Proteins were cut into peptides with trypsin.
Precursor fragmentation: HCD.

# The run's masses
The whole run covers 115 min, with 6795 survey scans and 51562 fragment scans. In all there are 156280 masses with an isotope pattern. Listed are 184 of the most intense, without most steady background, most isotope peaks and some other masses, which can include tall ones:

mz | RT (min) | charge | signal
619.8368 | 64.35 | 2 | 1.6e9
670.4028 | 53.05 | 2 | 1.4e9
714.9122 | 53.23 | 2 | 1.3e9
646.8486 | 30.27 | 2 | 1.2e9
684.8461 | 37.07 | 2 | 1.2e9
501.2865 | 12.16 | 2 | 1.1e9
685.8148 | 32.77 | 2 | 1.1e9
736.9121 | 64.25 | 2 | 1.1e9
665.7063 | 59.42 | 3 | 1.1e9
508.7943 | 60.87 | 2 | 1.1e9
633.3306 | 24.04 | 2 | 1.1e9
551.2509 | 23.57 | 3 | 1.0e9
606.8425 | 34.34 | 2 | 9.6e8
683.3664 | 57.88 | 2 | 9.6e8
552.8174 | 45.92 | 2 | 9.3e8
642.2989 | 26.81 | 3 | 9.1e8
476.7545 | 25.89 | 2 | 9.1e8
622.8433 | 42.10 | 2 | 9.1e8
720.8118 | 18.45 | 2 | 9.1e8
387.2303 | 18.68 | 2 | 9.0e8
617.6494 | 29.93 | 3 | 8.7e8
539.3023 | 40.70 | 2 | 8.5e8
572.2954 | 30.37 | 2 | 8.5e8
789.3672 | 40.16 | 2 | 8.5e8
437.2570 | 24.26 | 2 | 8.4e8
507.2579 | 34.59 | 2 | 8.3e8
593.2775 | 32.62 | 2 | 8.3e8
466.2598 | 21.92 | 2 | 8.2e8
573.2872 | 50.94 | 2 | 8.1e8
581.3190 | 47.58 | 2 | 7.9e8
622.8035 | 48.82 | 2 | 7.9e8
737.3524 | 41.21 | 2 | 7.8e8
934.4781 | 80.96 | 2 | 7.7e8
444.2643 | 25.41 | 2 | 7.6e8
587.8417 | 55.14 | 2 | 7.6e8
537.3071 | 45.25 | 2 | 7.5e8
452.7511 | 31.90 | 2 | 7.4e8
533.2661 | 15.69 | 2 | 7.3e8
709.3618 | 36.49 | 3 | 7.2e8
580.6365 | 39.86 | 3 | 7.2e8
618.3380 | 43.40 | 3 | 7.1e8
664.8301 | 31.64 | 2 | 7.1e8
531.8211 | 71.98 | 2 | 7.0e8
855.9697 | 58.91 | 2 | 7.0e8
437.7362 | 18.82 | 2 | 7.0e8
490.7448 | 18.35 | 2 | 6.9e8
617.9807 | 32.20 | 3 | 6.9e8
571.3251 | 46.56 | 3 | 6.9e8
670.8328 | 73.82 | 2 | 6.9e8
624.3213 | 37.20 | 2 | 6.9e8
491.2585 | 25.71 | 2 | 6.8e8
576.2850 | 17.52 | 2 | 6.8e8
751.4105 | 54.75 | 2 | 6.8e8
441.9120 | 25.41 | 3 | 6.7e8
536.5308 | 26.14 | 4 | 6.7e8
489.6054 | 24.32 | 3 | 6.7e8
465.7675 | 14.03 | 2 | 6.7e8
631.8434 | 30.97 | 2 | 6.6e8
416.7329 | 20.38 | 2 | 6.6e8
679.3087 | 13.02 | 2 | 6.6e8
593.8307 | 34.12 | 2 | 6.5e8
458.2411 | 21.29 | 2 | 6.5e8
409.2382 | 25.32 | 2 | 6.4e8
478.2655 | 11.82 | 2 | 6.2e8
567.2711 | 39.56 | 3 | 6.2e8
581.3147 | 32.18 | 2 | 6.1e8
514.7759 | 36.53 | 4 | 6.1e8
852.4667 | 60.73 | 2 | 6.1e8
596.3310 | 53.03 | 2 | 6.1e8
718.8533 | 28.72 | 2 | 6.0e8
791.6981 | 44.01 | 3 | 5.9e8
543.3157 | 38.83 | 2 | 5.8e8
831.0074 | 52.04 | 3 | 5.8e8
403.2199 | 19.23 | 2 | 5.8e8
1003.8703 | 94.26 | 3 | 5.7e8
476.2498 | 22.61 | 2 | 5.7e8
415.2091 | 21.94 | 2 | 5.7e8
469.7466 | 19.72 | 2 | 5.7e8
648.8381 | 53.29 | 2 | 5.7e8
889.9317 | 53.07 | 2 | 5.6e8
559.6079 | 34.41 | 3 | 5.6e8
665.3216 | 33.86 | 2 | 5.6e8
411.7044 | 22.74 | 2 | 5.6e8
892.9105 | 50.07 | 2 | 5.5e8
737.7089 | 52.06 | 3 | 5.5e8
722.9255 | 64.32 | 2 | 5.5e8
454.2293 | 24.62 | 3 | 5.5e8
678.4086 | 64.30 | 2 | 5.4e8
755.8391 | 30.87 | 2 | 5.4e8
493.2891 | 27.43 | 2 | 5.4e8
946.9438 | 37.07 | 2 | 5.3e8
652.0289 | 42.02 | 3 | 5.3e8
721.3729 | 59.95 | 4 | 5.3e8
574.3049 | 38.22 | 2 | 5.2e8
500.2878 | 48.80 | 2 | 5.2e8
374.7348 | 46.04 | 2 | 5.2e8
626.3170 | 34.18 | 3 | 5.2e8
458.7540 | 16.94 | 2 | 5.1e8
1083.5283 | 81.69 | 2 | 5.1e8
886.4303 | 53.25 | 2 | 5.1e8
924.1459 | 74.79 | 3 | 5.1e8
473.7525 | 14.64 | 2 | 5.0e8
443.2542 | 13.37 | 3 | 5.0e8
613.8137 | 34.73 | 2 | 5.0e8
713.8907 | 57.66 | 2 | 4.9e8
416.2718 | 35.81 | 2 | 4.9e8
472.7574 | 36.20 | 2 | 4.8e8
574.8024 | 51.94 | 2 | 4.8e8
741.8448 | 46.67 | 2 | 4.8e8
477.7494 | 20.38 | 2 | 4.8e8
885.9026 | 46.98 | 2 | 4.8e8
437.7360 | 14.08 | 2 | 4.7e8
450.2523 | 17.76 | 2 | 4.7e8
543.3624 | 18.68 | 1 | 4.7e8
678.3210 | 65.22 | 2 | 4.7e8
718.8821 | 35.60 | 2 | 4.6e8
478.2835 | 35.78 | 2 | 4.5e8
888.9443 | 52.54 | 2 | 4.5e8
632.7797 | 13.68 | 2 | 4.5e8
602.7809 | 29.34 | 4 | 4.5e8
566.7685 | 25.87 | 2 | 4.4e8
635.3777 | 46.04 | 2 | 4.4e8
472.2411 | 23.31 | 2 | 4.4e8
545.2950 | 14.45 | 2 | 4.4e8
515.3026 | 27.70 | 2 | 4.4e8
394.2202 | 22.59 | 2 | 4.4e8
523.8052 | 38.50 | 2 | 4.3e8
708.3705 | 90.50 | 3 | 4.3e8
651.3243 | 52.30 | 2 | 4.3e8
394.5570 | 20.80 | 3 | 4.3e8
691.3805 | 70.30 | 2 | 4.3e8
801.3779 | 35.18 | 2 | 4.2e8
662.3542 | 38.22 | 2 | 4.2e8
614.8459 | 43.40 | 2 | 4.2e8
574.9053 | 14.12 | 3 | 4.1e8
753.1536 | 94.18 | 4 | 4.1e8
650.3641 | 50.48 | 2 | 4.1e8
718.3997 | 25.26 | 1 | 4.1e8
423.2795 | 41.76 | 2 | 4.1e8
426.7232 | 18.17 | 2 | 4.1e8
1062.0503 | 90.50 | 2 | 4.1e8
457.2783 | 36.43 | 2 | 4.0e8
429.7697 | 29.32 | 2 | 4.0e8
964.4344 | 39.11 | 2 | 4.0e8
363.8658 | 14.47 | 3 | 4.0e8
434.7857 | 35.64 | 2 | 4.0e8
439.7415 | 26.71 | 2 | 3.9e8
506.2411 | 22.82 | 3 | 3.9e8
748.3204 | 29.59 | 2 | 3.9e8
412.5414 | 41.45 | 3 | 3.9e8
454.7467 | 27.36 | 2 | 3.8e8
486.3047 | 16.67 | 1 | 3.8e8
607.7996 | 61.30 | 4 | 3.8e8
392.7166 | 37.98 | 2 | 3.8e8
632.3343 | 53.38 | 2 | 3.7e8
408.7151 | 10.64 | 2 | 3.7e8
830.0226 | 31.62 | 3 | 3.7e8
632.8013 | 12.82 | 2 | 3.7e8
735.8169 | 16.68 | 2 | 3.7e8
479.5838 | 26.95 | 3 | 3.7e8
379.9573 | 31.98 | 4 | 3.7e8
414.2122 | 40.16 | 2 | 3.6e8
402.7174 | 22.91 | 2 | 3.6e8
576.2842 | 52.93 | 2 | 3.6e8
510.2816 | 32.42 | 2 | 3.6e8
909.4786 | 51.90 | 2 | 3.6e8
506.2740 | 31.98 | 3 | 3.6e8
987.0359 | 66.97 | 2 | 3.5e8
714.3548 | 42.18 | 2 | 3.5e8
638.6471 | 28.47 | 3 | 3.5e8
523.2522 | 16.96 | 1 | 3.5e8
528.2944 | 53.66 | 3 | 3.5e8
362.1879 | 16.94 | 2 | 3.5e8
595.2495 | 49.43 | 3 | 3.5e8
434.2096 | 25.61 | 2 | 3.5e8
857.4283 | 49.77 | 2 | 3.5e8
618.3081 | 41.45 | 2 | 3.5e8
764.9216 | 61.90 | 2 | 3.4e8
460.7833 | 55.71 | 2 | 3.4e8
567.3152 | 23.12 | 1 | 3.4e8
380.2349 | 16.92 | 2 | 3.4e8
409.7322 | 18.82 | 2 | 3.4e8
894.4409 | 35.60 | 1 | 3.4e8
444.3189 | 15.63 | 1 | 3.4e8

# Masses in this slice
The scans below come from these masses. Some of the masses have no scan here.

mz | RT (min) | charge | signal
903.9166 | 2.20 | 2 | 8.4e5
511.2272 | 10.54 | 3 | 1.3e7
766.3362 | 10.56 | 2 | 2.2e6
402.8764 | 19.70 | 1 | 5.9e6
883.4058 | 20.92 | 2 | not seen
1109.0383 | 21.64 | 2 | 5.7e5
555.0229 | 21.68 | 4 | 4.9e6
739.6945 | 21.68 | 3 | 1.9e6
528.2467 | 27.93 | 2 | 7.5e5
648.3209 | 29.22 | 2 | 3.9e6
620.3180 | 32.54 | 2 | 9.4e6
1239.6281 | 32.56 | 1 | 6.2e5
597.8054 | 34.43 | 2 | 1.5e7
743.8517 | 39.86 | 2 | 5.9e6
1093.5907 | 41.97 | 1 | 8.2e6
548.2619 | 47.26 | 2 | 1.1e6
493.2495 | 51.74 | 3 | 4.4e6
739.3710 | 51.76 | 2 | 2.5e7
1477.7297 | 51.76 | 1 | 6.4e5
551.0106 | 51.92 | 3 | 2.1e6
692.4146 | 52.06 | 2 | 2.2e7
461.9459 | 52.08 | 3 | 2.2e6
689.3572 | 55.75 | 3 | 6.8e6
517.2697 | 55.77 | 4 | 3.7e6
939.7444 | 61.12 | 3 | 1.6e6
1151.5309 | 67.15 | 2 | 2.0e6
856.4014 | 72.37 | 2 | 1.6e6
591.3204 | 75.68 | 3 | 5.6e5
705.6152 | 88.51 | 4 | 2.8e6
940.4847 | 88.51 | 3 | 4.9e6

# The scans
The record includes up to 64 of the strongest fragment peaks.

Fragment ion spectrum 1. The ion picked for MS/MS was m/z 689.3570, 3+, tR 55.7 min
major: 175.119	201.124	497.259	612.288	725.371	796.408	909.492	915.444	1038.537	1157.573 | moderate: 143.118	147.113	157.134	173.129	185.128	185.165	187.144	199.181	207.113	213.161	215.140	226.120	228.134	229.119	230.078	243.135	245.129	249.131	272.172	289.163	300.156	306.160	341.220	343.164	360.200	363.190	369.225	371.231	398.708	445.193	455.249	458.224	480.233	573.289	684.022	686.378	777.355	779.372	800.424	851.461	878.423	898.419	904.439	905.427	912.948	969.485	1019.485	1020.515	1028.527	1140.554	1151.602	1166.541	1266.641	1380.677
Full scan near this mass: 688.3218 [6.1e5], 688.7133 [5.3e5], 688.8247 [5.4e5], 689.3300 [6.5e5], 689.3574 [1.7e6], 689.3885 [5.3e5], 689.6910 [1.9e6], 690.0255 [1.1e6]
Ranking: {"KLESDINDLEIALDHANR": "99%"}
Matched peaks: internal-IA-CO = 157.134, y1 = 175.119, internal-IA = 185.128, internal-DI-CO = 201.124, internal-LE-CO = 215.140, internal-IN = 228.134, internal-DI = 229.119, internal-ND = 230.078, internal-LE = 243.135, y4^2 = 249.131, y2 = 289.163, internal-ALD = 300.156, internal-DIN = 343.164, y3 = 360.200, y6^2 = 363.190, b3 = 371.231, y7^2 = 398.708, internal-LESD = 445.193, y8^2 = 455.249, b8^2 = 458.224, y4-NH3 = 480.233, y4 = 497.259, b5 = 573.289, y5 = 612.288, b6 = 686.378, y6 = 725.371, y7 = 796.408, b7 = 800.424, b8-NH3 = 898.419, y8 = 909.492, y16^2 = 912.948, b8 = 915.444, y17^2 = 969.485, y9-H2O = 1020.515, b9 = 1028.527, y9 = 1038.537, b10-NH3 = 1140.554, b10 = 1157.573, y11 = 1266.641

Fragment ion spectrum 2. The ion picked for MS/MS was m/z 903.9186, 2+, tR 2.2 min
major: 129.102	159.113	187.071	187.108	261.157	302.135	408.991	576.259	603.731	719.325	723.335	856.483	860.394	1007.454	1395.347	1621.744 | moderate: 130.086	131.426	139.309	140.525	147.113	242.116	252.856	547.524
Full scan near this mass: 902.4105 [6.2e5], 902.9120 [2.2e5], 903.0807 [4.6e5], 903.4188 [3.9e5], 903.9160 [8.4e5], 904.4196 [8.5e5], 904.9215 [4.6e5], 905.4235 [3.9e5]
Ranking: {"SVDAGEQIFHFEGENK": "99%"}
Matched peaks: y1-H2O = 129.102, y1-NH3 = 130.086, y1 = 147.113, a2 = 159.113, internal-DA = 187.071, b2 = 187.108, y2 = 261.157, b3 = 302.135, y5 = 576.259, y6 = 723.335, y7 = 860.394, y8 = 1007.454

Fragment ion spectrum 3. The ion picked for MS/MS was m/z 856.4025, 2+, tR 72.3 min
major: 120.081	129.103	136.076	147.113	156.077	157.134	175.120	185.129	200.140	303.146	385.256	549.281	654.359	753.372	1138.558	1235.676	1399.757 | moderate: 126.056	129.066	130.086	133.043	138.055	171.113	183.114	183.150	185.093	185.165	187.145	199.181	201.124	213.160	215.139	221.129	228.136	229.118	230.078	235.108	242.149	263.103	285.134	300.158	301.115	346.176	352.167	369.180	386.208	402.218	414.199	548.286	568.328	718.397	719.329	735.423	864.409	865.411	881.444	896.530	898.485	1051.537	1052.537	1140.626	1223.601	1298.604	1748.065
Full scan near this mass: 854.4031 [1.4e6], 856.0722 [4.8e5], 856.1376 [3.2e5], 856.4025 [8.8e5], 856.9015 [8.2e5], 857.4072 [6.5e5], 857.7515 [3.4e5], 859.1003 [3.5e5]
Ranking: {"LADNC(cam)SGLQGFFVFH": "99%"}
Matched peaks: immonium F = 120.081, immonium C(cam) = 133.043, y1 = 156.077, a2 = 157.134, b2 = 185.129, y2-H2O = 285.134, b3 = 300.158, internal-ADN = 301.115, y2 = 303.146, internal-GFF = 352.167, y3 = 402.218, b4 = 414.199, y4 = 549.281, y6 = 753.372, y7-NH3 = 864.409, y9 = 1051.537, y9 isotope = 1052.537, y10 = 1138.558, y11 = 1298.604

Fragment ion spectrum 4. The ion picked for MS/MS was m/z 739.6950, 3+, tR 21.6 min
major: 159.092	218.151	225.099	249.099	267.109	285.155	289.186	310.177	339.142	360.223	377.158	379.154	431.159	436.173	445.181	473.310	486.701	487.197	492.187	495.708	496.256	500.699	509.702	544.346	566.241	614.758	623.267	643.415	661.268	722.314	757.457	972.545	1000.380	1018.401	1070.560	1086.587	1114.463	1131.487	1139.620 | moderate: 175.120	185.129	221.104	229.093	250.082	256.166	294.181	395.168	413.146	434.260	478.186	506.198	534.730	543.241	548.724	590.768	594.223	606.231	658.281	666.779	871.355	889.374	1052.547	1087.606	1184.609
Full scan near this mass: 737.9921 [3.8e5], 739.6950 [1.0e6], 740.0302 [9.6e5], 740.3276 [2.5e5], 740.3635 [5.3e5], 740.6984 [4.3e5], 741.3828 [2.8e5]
Ranking: {"EHQEHNNELNSQNVALAAAK": "99%"}
Matched peaks: internal-AL = 185.129, y2 = 218.151, internal-NN = 229.093, b2-H2O = 249.099, internal-ALA = 256.166, b2 = 267.109, internal-NVA = 285.155, y3 = 289.186, y4 = 360.223, b3-H2O = 377.158, b6-H2O^2 = 379.154, b3 = 395.168, b7-H2O^2 = 436.173, b7^2 = 445.181, y5 = 473.310, b8-H2O^2 = 500.699, b4-H2O = 506.198, b8^2 = 509.702, y6 = 544.346, b9^2 = 566.241, b10-NH3^2 = 614.758, b10^2 = 623.267, y7 = 643.415, b5 = 661.268, b11^2 = 666.779, y8 = 757.457, b7-H2O = 871.355, y10 = 972.545, b8-H2O = 1000.380, b8 = 1018.401, y11 = 1086.587, b9-NH3 = 1114.463, b9 = 1131.487

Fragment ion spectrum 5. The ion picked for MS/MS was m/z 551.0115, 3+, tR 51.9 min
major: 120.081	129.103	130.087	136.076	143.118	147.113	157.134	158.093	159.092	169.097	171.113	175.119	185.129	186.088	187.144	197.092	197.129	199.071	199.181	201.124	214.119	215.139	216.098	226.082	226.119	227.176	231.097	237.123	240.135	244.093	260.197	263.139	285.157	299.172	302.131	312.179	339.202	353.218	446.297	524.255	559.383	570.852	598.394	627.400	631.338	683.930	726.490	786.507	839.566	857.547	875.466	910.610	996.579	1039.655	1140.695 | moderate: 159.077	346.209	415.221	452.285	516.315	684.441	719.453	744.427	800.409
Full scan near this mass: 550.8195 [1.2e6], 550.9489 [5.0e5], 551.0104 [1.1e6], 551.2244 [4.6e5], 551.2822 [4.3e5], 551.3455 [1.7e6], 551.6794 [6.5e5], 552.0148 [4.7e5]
Ranking: {"VNALLTEAIKPQILK": "99%"}
Matched peaks: y1-H2O = 129.103, y1-NH3 = 130.087, y1 = 147.113, y3^2 = 187.144, b2-NH3 = 197.092, b2 = 214.119, y2 = 260.197, b3 = 285.157, internal-NAL = 299.172, internal-PQI = 339.202, internal-LTEA = 415.221, internal-PQIL = 452.285, y10^2 = 570.852, y5 = 598.394, y11^2 = 627.400, y12^2 = 683.930, y13^2 = 719.453, y6 = 726.490, y7 = 839.566, y8 = 910.610, y9 = 1039.655, y10 = 1140.695
Likely co-fragmented peptide: NEANLLSLVK (2+, m/z 550.82): b2 = 244.093, y4 = 446.297, y5 = 559.383, y7 = 786.507, y8 = 857.547

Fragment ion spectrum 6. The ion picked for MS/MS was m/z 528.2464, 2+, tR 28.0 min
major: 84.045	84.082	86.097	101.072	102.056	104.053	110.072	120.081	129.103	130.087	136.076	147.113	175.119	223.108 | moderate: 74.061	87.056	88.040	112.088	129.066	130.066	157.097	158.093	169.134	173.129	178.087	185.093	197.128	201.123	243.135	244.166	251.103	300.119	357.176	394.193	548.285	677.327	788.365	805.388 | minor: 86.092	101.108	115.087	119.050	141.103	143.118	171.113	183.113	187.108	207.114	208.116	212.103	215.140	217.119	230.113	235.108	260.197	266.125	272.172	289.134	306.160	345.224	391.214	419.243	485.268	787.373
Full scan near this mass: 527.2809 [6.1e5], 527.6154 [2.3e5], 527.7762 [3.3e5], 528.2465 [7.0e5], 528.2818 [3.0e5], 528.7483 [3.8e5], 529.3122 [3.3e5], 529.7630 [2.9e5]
Ranking: {"SYQEELMR": "99%"}
Matched peaks: immonium E-H2O = 84.045, immonium L/I = 86.097, immonium Q = 101.072, immonium E = 102.056, immonium M = 104.053, immonium R-NH3 = 112.088, immonium Y = 136.076, y1-NH3 = 158.093, y1 = 175.119, internal-EL-CO = 215.140, a2 = 223.108, internal-EL = 243.135, b2 = 251.103, y2-NH3 = 289.134, y2 = 306.160, y6-H2O^2 = 394.193, y3 = 419.243, y4 = 548.285, y5 = 677.327, y6-H2O = 787.373, y6-NH3 = 788.365, y6 = 805.388

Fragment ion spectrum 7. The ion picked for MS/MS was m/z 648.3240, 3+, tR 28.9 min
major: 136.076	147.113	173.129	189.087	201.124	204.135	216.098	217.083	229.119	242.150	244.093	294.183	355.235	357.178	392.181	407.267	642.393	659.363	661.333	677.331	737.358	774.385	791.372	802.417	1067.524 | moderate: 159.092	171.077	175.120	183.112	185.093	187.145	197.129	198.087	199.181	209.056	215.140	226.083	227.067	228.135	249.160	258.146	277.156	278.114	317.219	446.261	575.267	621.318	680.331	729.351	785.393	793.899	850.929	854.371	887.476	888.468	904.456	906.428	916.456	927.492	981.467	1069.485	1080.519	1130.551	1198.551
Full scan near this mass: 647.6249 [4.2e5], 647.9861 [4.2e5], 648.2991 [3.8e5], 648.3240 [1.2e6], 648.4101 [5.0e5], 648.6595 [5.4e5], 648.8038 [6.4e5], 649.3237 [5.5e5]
Ranking: {"ISGVEHFTWC(cam)YVGIFK": "35%"}
Matched peaks: immonium Y = 136.076, y1 = 147.113, immonium W = 159.092, a2 = 173.129, b2-H2O = 183.112, b2 = 201.124, y3^2 = 204.135, b3 = 258.146, y2-NH3 = 277.156, y2 = 294.183, y3 = 407.267, y11^2 = 729.351, y15-H2O^2 = 906.428
Likely co-fragmented peptide: VEYLNPSC(cam)SVK (2+, m/z 648.32): b2 = 229.119, b3 = 392.181, y6 = 677.331, y7 = 791.372, y8 = 904.456, y9 = 1067.524

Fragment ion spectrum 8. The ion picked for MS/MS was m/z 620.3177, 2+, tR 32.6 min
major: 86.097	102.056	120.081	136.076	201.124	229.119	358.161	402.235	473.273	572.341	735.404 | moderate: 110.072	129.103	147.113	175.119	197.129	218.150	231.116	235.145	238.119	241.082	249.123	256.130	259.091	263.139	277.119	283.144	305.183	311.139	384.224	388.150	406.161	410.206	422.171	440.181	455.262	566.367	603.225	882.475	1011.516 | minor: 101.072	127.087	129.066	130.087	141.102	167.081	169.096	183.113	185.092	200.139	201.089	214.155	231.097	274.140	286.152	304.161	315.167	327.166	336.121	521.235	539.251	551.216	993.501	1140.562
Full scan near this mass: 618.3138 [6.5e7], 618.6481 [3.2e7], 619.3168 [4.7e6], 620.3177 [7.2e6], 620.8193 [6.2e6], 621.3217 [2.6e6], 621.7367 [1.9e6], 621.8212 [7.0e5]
Ranking: {"VEEFYVAPSAK": "99%"}
Matched peaks: immonium E = 102.056, immonium F = 120.081, y1-H2O = 129.103, y1-NH3 = 130.087, immonium Y = 136.076, internal-AP-CO = 141.102, y1 = 147.113, internal-PS-H2O = 167.081, internal-AP = 169.096, internal-PS = 185.092, y2-H2O = 200.139, a2 = 201.124, y2 = 218.150, b2 = 229.119, internal-EE-CO = 231.097, internal-YV-CO = 235.145, internal-APS-H2O = 238.119, internal-EE-H2O = 241.082, internal-EF-CO = 249.123, internal-APS = 256.130, internal-EE = 259.091, internal-YV = 263.139, internal-EF = 277.119, internal-FY-CO = 283.144, y3 = 305.183, internal-FY = 311.139, internal-APSA = 327.166, b3 = 358.161, y4-H2O = 384.224, internal-EEF-H2O = 388.150, y4 = 402.235, internal-EEF = 406.161, internal-FYV = 410.206, internal-EFY-H2O = 422.171, internal-EFY = 440.181, y5-H2O = 455.262, y5 = 473.273, internal-EFYV = 539.251, y6 = 572.341, y7 = 735.404, y8 = 882.475, y9-H2O = 993.501, y9 = 1011.516, y10 = 1140.562

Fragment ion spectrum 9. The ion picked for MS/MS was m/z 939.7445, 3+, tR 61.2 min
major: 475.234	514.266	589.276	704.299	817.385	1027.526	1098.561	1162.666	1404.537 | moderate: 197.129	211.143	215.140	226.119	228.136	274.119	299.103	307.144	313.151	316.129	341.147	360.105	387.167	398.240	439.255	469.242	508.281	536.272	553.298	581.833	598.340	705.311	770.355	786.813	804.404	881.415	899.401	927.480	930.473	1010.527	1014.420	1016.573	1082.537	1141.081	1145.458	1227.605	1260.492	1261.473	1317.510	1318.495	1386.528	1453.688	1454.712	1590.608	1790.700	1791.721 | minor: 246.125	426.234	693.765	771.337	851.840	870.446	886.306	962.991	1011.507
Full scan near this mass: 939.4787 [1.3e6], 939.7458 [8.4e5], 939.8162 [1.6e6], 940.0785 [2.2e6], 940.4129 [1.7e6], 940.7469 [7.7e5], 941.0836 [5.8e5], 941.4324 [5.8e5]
Ranking: {"KPQDWDEDMDGSWEAPLIDNPAC(cam)K": "99%"}
Matched peaks: internal-PL = 211.143, b4-H2O^2 = 226.119, internal-SW-CO = 246.125, internal-SW = 274.119, y2 = 307.144, internal-WE = 316.129, internal-PQD = 341.147, internal-DED = 360.105, internal-WEA = 387.167, internal-PLID = 439.255, b4 = 469.242, y4 = 475.234, y9^2 = 514.266, internal-PLIDN = 553.298, y5 = 589.276, b12-H2O^2 = 693.765, y6 = 704.299, b6 = 770.355, b13-H2O^2 = 786.813, y7 = 817.385, y8 = 930.473, b8 = 1014.420, y9 = 1027.526, y10 = 1098.561, b9 = 1145.458, y11 = 1227.605, b10 = 1260.492, b11 = 1317.510, b12-H2O = 1386.528, b12 = 1404.537, b13 = 1590.608, b15 = 1790.700

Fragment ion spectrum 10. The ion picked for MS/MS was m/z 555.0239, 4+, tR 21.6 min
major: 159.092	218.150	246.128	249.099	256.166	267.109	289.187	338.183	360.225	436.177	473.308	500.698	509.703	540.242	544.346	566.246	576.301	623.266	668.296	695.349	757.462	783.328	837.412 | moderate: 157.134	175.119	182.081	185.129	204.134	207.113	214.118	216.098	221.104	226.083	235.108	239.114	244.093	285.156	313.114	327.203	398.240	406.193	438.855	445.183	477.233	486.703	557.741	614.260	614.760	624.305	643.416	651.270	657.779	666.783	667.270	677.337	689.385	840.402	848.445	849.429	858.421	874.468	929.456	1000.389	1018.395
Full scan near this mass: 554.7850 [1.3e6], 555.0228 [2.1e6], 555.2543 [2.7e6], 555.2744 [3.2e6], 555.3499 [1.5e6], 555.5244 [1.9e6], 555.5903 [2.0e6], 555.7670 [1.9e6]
The same neutral mass as scan 4, at another charge and at about the same time. Recurring here: scan 4's b11^2, y2, y3, y4, y5, y6, y7 and y8.
Ranking: {"EHQEHNNELNSQNVALAAAK": "99%"}
Matched peaks: internal-AL-CO = 157.134, internal-AL = 185.129, internal-NV = 214.118, internal-SQ = 216.098, y2 = 218.150, internal-NE-H2O = 226.083, a2 = 239.114, internal-NE = 244.093, b2-H2O = 249.099, internal-ALA = 256.166, b2 = 267.109, internal-NVA = 285.156, y3 = 289.187, internal-ALAA = 327.203, y4 = 360.225, internal-NVAL = 398.240, b7-H2O^2 = 436.177, b7^2 = 445.183, y5 = 473.308, b8-H2O^2 = 500.698, b8^2 = 509.703, y6 = 544.346, b9^2 = 566.246, b10-H2O^2 = 614.260, b10-NH3^2 = 614.760, b10^2 = 623.266, y7 = 643.416, b11-H2O^2 = 657.779, b11^2 = 666.783, y8 = 757.462, b8-H2O = 1000.389, b8 = 1018.395

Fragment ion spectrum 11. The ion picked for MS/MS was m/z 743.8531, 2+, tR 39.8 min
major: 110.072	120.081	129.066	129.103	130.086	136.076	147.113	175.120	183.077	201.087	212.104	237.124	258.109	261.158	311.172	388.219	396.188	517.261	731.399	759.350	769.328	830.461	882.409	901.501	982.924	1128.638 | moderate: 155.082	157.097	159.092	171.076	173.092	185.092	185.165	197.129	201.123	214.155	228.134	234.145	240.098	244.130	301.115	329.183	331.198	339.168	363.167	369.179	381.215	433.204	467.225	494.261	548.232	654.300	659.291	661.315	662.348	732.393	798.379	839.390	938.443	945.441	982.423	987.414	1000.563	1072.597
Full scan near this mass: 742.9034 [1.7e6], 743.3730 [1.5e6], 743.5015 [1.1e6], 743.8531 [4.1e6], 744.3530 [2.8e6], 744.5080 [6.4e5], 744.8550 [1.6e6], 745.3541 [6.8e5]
Ranking: {"AGGDQIFHLDGDNK": "99%"}
Matched peaks: immonium H = 110.072, immonium F = 120.081, b2 = 129.066, y1-H2O = 129.103, y1-NH3 = 130.086, y1 = 147.113, y2-NH3 = 244.130, y2 = 261.158, b4 = 301.115, y4 = 433.204, y5 = 548.232, y6 = 661.315, y7 = 798.379, y8 = 945.441

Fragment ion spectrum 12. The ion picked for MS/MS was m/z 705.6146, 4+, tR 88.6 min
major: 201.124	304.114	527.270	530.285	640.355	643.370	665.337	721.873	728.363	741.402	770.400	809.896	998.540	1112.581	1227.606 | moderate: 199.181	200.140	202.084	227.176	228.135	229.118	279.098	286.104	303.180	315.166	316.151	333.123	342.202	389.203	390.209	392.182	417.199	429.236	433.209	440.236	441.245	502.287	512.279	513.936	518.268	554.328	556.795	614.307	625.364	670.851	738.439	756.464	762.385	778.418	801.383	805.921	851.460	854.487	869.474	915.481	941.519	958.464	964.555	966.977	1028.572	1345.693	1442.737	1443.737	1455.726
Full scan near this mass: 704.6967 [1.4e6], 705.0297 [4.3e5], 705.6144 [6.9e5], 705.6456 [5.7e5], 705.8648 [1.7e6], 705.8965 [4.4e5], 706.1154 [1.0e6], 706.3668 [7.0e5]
Ranking: {"TSDLLLLMSNLYDIDNGSLTLSHQR": "99%"}
Matched peaks: internal-LL-CO = 199.181, internal-NL-CO = 200.140, internal-SL = 201.124, internal-SN = 202.084, internal-LL = 227.176, internal-NL = 228.135, internal-DL = 229.118, internal-YD = 279.098, b3-H2O = 286.104, y2 = 303.180, b3 = 304.114, internal-SNL = 315.166, internal-SDL = 316.151, internal-MSN = 333.123, internal-DLL = 342.202, a4 = 389.203, internal-LYD = 392.182, b4 = 417.199, internal-SDLL = 429.236, y3 = 440.236, a5 = 502.287, b5-H2O = 512.279, y4 = 527.270, b5 = 530.285, y10^2 = 556.795, y11^2 = 614.307, b6-H2O = 625.364, y5 = 640.355, b6 = 643.370, y12^2 = 670.851, y13^2 = 728.363, b7-H2O = 738.439, y6 = 741.402, y14-NH3^2 = 801.383, y14^2 = 809.896, y7 = 854.487, b8-H2O = 869.474, y8 = 941.519, y17-NH3^2 = 958.464, y17^2 = 966.977, y9 = 998.540, y10 = 1112.581, y11 = 1227.606, y13 = 1455.726
Likely co-fragmented peptide: AAANILIDSILLAPPTSELHIFQGSAR (4+, m/z 705.39): y4 = 390.209, b5 = 441.245, y5 = 518.268, b6 = 554.328, y6 = 665.337, y7 = 778.418, y8 = 915.481, y9 = 1028.572, y12 = 1345.693, y13 = 1442.737

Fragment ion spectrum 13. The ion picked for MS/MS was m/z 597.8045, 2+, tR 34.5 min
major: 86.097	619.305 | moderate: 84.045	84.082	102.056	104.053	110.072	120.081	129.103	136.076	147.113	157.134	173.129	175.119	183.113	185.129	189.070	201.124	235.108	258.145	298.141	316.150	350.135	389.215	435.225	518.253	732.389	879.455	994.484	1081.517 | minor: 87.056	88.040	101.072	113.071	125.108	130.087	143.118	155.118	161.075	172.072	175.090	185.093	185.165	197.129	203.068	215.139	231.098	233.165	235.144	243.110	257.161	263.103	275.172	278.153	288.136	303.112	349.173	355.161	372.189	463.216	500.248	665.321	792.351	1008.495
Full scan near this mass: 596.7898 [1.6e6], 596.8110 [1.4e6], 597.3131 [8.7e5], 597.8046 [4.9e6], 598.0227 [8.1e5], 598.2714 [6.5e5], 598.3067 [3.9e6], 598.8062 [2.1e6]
Ranking: {"LSDFLTENQK": "99%"}
Matched peaks: immonium E-H2O = 84.045, immonium K-NH3 = 84.082, immonium L/I = 86.097, immonium N = 87.056, immonium D = 88.040, immonium Q = 101.072, immonium E = 102.056, immonium F = 120.081, y1-H2O = 129.103, y1-NH3 = 130.087, y1 = 147.113, a2 = 173.129, b2-H2O = 183.113, internal-LT-H2O = 197.129, b2 = 201.124, internal-SD = 203.068, internal-LT = 215.139, internal-TE = 231.098, internal-DF-CO = 235.108, internal-NQ = 243.110, y2-H2O = 257.161, y2-NH3 = 258.145, internal-DF = 263.103, y2 = 275.172, b3-H2O = 298.141, b3 = 316.150, internal-SDF = 350.135, y3-NH3 = 372.189, y3 = 389.215, a4 = 435.225, b4 = 463.216, y4-H2O = 500.248, y4 = 518.253, y5 = 619.305, y6 = 732.389, y7 = 879.455, y8 = 994.484, y9 = 1081.517

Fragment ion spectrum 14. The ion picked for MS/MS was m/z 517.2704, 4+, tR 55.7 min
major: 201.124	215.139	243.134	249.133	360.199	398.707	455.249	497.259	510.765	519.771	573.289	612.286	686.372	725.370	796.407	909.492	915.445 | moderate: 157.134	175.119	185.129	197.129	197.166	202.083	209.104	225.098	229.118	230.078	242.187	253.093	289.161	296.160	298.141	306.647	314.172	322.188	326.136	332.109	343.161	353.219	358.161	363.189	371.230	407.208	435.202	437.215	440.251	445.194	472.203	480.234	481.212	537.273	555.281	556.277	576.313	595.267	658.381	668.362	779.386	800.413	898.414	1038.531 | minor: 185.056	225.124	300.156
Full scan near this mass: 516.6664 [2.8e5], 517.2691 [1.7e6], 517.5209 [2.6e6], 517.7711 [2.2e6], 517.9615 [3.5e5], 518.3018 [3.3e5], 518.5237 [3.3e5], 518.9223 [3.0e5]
Same neutral mass as scan 1, at another charge and at about the same time. Shared peaks include that scan's y5, y6, y6^2, y7, y7^2, y8, y8^2 and y9.
Ranking: {"KLESDINDLEIALDHANR": "99%"}
Matched peaks: internal-IA-CO = 157.134, y1 = 175.119, internal-IA = 185.129, internal-DI-CO = 201.124, internal-ND-CO = 202.083, internal-HA = 209.104, internal-LE-CO = 215.139, internal-DH-CO = 225.098, internal-LE-H2O = 225.124, internal-DI = 229.118, internal-ND = 230.078, b2 = 242.187, internal-LE = 243.134, y4^2 = 249.133, internal-DH = 253.093, y2 = 289.161, internal-EIA-H2O = 296.160, internal-ALD = 300.156, y5^2 = 306.647, internal-EIA = 314.172, internal-ESD = 332.109, internal-DIN = 343.161, b3-H2O = 353.219, internal-DLE = 358.161, y3 = 360.199, y6^2 = 363.189, b3 = 371.230, y7^2 = 398.707, internal-ALDH = 437.215, b4-H2O = 440.251, internal-LESD = 445.194, y8^2 = 455.249, internal-NDLE = 472.203, y4-NH3 = 480.234, y4 = 497.259, y9-H2O^2 = 510.765, y9^2 = 519.771, b5-H2O = 555.281, b5 = 573.289, y10^2 = 576.313, y5 = 612.286, a6 = 658.381, b6-H2O = 668.362, b6 = 686.372, y6 = 725.370, y7-NH3 = 779.386, y7 = 796.407, b7 = 800.413, b8-NH3 = 898.414, y8 = 909.492, b8 = 915.445, y9 = 1038.531

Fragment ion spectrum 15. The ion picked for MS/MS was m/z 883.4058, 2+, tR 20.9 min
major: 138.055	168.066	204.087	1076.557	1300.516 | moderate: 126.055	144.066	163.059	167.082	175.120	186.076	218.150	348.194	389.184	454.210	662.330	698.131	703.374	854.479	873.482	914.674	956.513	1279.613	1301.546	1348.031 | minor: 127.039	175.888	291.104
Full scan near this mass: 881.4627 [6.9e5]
Ranking: no confident match

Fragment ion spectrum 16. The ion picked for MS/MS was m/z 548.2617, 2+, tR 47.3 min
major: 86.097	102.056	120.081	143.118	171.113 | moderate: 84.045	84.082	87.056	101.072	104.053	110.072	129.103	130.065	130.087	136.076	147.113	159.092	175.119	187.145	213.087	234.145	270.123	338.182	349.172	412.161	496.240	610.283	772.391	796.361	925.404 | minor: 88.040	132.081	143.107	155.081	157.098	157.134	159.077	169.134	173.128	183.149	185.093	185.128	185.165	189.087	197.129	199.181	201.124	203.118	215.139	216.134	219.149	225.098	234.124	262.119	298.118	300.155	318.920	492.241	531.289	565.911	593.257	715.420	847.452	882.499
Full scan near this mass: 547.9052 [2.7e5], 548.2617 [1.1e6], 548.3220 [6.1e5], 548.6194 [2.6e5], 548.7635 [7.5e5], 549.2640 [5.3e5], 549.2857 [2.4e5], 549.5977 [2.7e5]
Ranking: {"GLEWNFDSK": "99%"}
Matched peaks: immonium E-H2O = 84.045, immonium K-NH3 = 84.082, immonium L/I = 86.097, immonium N = 87.056, immonium D = 88.040, immonium E = 102.056, immonium F = 120.081, y1-H2O = 129.103, y1-NH3 = 130.087, a2 = 143.118, y1 = 147.113, immonium W = 159.092, b2 = 171.113, y2-H2O = 216.134, internal-NF-CO = 234.124, y2 = 234.145, internal-NF = 262.119, b3 = 300.155, y3 = 349.172, y4 = 496.240, y5-NH3 = 593.257, y5 = 610.283, y6 = 796.361, y7 = 925.404

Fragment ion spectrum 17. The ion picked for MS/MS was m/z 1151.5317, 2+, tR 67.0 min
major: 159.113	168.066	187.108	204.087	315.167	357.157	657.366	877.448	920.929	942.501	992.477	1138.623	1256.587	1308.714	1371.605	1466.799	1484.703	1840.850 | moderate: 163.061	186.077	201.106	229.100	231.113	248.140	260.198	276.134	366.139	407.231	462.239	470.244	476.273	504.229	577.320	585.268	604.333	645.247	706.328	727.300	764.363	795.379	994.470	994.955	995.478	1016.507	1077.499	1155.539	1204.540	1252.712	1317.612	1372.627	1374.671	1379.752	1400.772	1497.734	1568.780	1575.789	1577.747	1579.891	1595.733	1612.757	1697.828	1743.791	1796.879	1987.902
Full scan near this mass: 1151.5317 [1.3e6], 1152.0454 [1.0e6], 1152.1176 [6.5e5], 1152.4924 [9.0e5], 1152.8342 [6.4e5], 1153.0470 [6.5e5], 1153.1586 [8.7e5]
Ranking: {"SVQFPMQLDTYDLC(cam)SQELK": "90%"}
Matched peaks: a2 = 159.113, b2 = 187.108, internal-PM-CO = 201.106, internal-PM = 229.100, internal-QF-CO = 248.140, y2 = 260.198, internal-QF = 276.134, b3 = 315.167, internal-PMQ = 357.157, b4 = 462.239, internal-PMQL = 470.244, internal-QFPM = 504.229, internal-PMQLD = 585.268, y5 = 604.333, y6 = 764.363, y7 = 877.448, y15^2 = 920.929, y8 = 992.477, y16^2 = 994.470, y9 = 1155.539, y10 = 1256.587, y11 = 1371.605, y12 = 1484.703, y13-NH3 = 1595.733, y13 = 1612.757, y14 = 1743.791, y15 = 1840.850, y16 = 1987.902

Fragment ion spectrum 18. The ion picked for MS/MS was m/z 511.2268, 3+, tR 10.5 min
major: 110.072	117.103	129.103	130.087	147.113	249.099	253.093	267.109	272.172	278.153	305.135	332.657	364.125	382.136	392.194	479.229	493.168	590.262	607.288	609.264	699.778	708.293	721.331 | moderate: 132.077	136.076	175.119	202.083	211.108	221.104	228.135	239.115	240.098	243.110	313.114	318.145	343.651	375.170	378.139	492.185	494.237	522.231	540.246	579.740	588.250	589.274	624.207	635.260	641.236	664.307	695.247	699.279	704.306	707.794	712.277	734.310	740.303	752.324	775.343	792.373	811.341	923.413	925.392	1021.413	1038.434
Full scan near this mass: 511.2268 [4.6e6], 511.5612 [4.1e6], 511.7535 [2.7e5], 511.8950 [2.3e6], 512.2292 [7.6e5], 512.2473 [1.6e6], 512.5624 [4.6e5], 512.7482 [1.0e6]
Ranking: {"VQEHDMANQSNMK": "99%"}
Matched peaks: immonium H = 110.072, y1-H2O = 129.103, y1-NH3 = 130.087, y1 = 147.113, internal-SN = 202.083, b2-NH3 = 211.108, b2 = 228.135, internal-EH-CO = 239.115, internal-NQ = 243.110, internal-EH-H2O = 249.099, internal-HD = 253.093, internal-EH = 267.109, y2 = 278.153, b5^2 = 305.135, internal-EHD-H2O = 364.125, y3-NH3 = 375.170, internal-EHD = 382.136, y3 = 392.194, y4 = 479.229, b4 = 494.237, y10-NH3^2 = 579.740, y10^2 = 588.250, y5-H2O = 589.274, y5-NH3 = 590.262, y5 = 607.288, b5 = 609.264, y6-NH3 = 704.306, y12-H2O^2 = 707.794, y12-NH3^2 = 708.293, y6 = 721.331, b6 = 740.303, y7-NH3 = 775.343, y7 = 792.373, b7 = 811.341, y8 = 923.413, b8 = 925.392, y9-NH3 = 1021.413, y9 = 1038.434

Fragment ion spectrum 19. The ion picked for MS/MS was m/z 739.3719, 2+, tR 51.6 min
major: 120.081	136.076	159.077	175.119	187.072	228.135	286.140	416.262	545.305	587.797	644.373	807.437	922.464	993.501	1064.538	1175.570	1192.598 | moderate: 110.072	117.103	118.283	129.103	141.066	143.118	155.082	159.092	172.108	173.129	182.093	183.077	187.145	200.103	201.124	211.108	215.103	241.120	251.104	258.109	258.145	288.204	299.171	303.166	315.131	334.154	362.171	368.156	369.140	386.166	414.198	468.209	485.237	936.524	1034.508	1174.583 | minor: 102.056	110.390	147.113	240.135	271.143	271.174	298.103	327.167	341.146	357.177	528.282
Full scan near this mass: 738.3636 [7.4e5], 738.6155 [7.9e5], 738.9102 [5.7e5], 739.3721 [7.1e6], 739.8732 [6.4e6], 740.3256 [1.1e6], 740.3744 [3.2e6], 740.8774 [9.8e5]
Ranking: {"DAVQAADYVEQLR": "99%"}
Matched peaks: immonium E = 102.056, immonium Y = 136.076, a2 = 159.077, internal-QA-CO = 172.108, y1 = 175.119, b2 = 187.072, internal-QA = 200.103, internal-VQ = 228.135, internal-EQ = 258.109, a3 = 258.145, internal-QAA = 271.143, y2-NH3 = 271.174, b3 = 286.140, y2 = 288.204, internal-AVQ = 299.171, internal-VEQ = 357.177, internal-QAAD = 386.166, b4 = 414.198, y3 = 416.262, b5-NH3 = 468.209, b5 = 485.237, y4-NH3 = 528.282, y4 = 545.305, y10-H2O^2 = 587.797, y5 = 644.373, y6 = 807.437, y7 = 922.464, y8 = 993.501, y9 = 1064.538, y10-H2O = 1174.583, y10-NH3 = 1175.570, y10 = 1192.598

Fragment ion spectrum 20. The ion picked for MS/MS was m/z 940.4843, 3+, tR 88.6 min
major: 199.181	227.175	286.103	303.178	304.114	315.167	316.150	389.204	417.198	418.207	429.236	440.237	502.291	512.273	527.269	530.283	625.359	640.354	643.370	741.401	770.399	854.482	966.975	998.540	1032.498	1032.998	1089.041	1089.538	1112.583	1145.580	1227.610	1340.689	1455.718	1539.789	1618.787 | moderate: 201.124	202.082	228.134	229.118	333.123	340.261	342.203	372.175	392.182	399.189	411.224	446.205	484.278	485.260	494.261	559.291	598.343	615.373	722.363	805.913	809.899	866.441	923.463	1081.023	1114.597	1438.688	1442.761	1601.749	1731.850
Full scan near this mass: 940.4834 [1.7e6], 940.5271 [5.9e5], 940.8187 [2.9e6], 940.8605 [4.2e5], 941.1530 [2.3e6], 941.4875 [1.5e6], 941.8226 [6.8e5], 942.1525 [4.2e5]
The same neutral mass as scan 12, in a different charge state and at about the same time. Recurring here: that scan's y6, y7, y9, y10, y11, y13, y14^2 and y17^2.
Ranking: {"TSDLLLLMSNLYDIDNGSLTLSHQR": "99%"}
Matched peaks: internal-LL-CO = 199.181, internal-SL = 201.124, internal-SN = 202.082, internal-LL = 227.175, internal-NL = 228.134, internal-DL = 229.118, b3-H2O = 286.103, y2 = 303.178, b3 = 304.114, internal-SNL = 315.167, internal-SDL = 316.150, internal-MSN = 333.123, internal-LLL = 340.261, internal-DLL = 342.203, a4 = 389.204, internal-LYD = 392.182, b4-H2O = 399.189, b4 = 417.198, internal-SDLL = 429.236, y3 = 440.237, internal-LMSN = 446.205, a5 = 502.291, b5-H2O = 512.273, y4 = 527.269, b5 = 530.283, a6 = 615.373, b6-H2O = 625.359, y5 = 640.354, b6 = 643.370, y6 = 741.401, y14^2 = 809.899, y7 = 854.482, y15^2 = 866.441, y16^2 = 923.463, y17^2 = 966.975, y9 = 998.540, y18^2 = 1032.498, y18^2 isotope = 1032.998, y19^2 = 1089.041, y19^2 isotope = 1089.538, y10 = 1112.583, y20^2 = 1145.580, y11 = 1227.610, y12 = 1340.689, y13-NH3 = 1438.688, y13 = 1455.718, y14-NH3 = 1601.749, y14 = 1618.787

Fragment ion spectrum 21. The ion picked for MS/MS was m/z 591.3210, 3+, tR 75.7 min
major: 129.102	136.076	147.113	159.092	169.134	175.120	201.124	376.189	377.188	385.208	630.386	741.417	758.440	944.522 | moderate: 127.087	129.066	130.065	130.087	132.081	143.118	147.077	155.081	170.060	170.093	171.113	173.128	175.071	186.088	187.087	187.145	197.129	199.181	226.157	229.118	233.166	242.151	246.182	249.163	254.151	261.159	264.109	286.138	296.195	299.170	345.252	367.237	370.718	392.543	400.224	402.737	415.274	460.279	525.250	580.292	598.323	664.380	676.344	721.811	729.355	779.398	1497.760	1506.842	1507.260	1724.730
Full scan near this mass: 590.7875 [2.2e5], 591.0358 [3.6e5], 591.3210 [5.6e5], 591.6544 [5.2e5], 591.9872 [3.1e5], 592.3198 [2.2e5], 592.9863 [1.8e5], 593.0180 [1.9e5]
Ranking: {"SSGPVVAMVWQGLDVVK": "99%"}
Matched peaks: y1-H2O = 129.102, y1-NH3 = 130.087, a2 = 147.077, y1 = 147.113, immonium W = 159.092, y3^2 = 173.128, b2 = 175.071, y2 = 246.182, internal-GPV = 254.151, internal-PVV = 296.195, internal-QGL = 299.170, y3 = 345.252, internal-PVVA = 367.237, y7-H2O^2 = 370.718, internal-GLDV = 385.208, y4 = 460.279, b7 = 598.323, y6 = 630.386, b8 = 729.355, y7-NH3 = 741.417, y7 = 758.440, y8 = 944.522

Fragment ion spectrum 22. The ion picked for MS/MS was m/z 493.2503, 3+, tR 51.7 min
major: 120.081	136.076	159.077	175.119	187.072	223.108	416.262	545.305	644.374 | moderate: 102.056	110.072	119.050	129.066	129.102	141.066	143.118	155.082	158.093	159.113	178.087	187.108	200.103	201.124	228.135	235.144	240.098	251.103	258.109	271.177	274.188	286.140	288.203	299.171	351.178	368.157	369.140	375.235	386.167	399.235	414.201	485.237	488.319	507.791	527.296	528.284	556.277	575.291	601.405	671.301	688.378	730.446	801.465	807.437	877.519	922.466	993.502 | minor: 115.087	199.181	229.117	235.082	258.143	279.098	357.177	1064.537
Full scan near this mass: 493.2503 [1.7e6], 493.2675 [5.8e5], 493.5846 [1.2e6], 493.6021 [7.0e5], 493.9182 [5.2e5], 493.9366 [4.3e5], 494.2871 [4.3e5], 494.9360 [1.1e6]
Same neutral mass as scan 19, in a different charge state and at about the same time. The peaks in common include that scan's y2, y3, y4, y5, y6, y7, y8 and y9.
Ranking: {"DAVQAADYVEQLR": "99%"}
Matched peaks: immonium E = 102.056, immonium Y = 136.076, y1-NH3 = 158.093, a2 = 159.077, y1 = 175.119, b2 = 187.072, internal-QA = 200.103, internal-VE-CO = 201.124, internal-VQ = 228.135, internal-VE = 229.117, internal-EQ-H2O = 240.098, internal-DY-CO = 251.103, internal-EQ = 258.109, a3 = 258.143, y2-NH3 = 271.177, internal-DY = 279.098, b3 = 286.140, y2 = 288.203, internal-AVQ = 299.171, internal-VEQ = 357.177, internal-QAAD = 386.167, y3-NH3 = 399.235, b4 = 414.201, y3 = 416.262, b5 = 485.237, y4-H2O = 527.296, y4-NH3 = 528.284, y4 = 545.305, b6 = 556.277, y5 = 644.374, b7 = 671.301, y6 = 807.437, y7 = 922.466, y8 = 993.502, y9 = 1064.537

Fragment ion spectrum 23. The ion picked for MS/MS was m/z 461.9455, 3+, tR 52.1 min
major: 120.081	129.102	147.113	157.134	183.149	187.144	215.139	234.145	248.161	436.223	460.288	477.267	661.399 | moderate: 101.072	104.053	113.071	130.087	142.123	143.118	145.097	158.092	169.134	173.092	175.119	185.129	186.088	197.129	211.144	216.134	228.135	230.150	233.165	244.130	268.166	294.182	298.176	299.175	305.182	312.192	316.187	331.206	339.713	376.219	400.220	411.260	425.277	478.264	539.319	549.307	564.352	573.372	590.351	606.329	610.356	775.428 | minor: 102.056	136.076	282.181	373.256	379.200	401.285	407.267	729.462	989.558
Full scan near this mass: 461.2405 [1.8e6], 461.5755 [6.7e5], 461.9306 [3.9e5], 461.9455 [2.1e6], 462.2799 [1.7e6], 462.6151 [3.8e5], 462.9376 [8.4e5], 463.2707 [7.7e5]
Ranking: {"LAPITLNAITAASK": "99%"}
Matched peaks: y1-H2O = 129.102, y1-NH3 = 130.087, y1 = 147.113, a2 = 157.134, b2 = 185.129, y2-H2O = 216.134, y2 = 234.145, internal-TAA = 244.130, b3 = 282.181, internal-PIT-H2O = 294.182, y3 = 305.182, internal-PIT = 312.192, y4 = 376.219, internal-TLNA = 400.220, internal-PITL = 425.277, y5 = 477.267, internal-PITLN = 539.319, y6 = 590.351, internal-PITLNA = 610.356, y8 = 775.428, y10 = 989.558

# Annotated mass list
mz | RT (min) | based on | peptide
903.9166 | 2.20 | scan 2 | SVDAGEQIFHFEGENK
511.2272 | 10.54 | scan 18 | VQEHDMANQSNMK
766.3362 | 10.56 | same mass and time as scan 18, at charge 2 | VQEHDMANQSNMK
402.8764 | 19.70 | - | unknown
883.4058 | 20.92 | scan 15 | unknown
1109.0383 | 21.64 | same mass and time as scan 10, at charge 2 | EHQEHNNELNSQNVALAAAK
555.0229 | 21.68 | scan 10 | EHQEHNNELNSQNVALAAAK
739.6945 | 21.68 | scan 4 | EHQEHNNELNSQNVALAAAK
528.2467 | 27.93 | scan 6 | SYQEELMR
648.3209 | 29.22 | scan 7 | ISGVEHFTWC(cam)YVGIFK (only a guess)
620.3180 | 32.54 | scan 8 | VEEFYVAPSAK
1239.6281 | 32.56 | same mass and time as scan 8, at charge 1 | VEEFYVAPSAK
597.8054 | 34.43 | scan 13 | LSDFLTENQK
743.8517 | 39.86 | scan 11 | AGGDQIFHLDGDNK
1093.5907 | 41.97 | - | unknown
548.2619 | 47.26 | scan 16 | GLEWNFDSK
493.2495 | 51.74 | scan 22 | DAVQAADYVEQLR
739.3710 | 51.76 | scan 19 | DAVQAADYVEQLR
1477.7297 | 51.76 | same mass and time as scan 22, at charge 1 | DAVQAADYVEQLR
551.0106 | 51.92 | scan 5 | VNALLTEAIKPQILK
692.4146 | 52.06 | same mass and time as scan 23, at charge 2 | LAPITLNAITAASK
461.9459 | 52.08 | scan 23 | LAPITLNAITAASK
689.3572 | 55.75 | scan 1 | KLESDINDLEIALDHANR
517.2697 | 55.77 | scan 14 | KLESDINDLEIALDHANR
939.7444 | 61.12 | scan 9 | KPQDWDEDMDGSWEAPLIDNPAC(cam)K
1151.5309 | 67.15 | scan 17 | SVQFPMQLDTYDLC(cam)SQELK
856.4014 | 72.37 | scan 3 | LADNC(cam)SGLQGFFVFH
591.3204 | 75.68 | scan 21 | SSGPVVAMVWQGLDVVK
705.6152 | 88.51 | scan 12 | TSDLLLLMSNLYDIDNGSLTLSHQR
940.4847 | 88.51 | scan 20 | TSDLLLLMSNLYDIDNGSLTLSHQR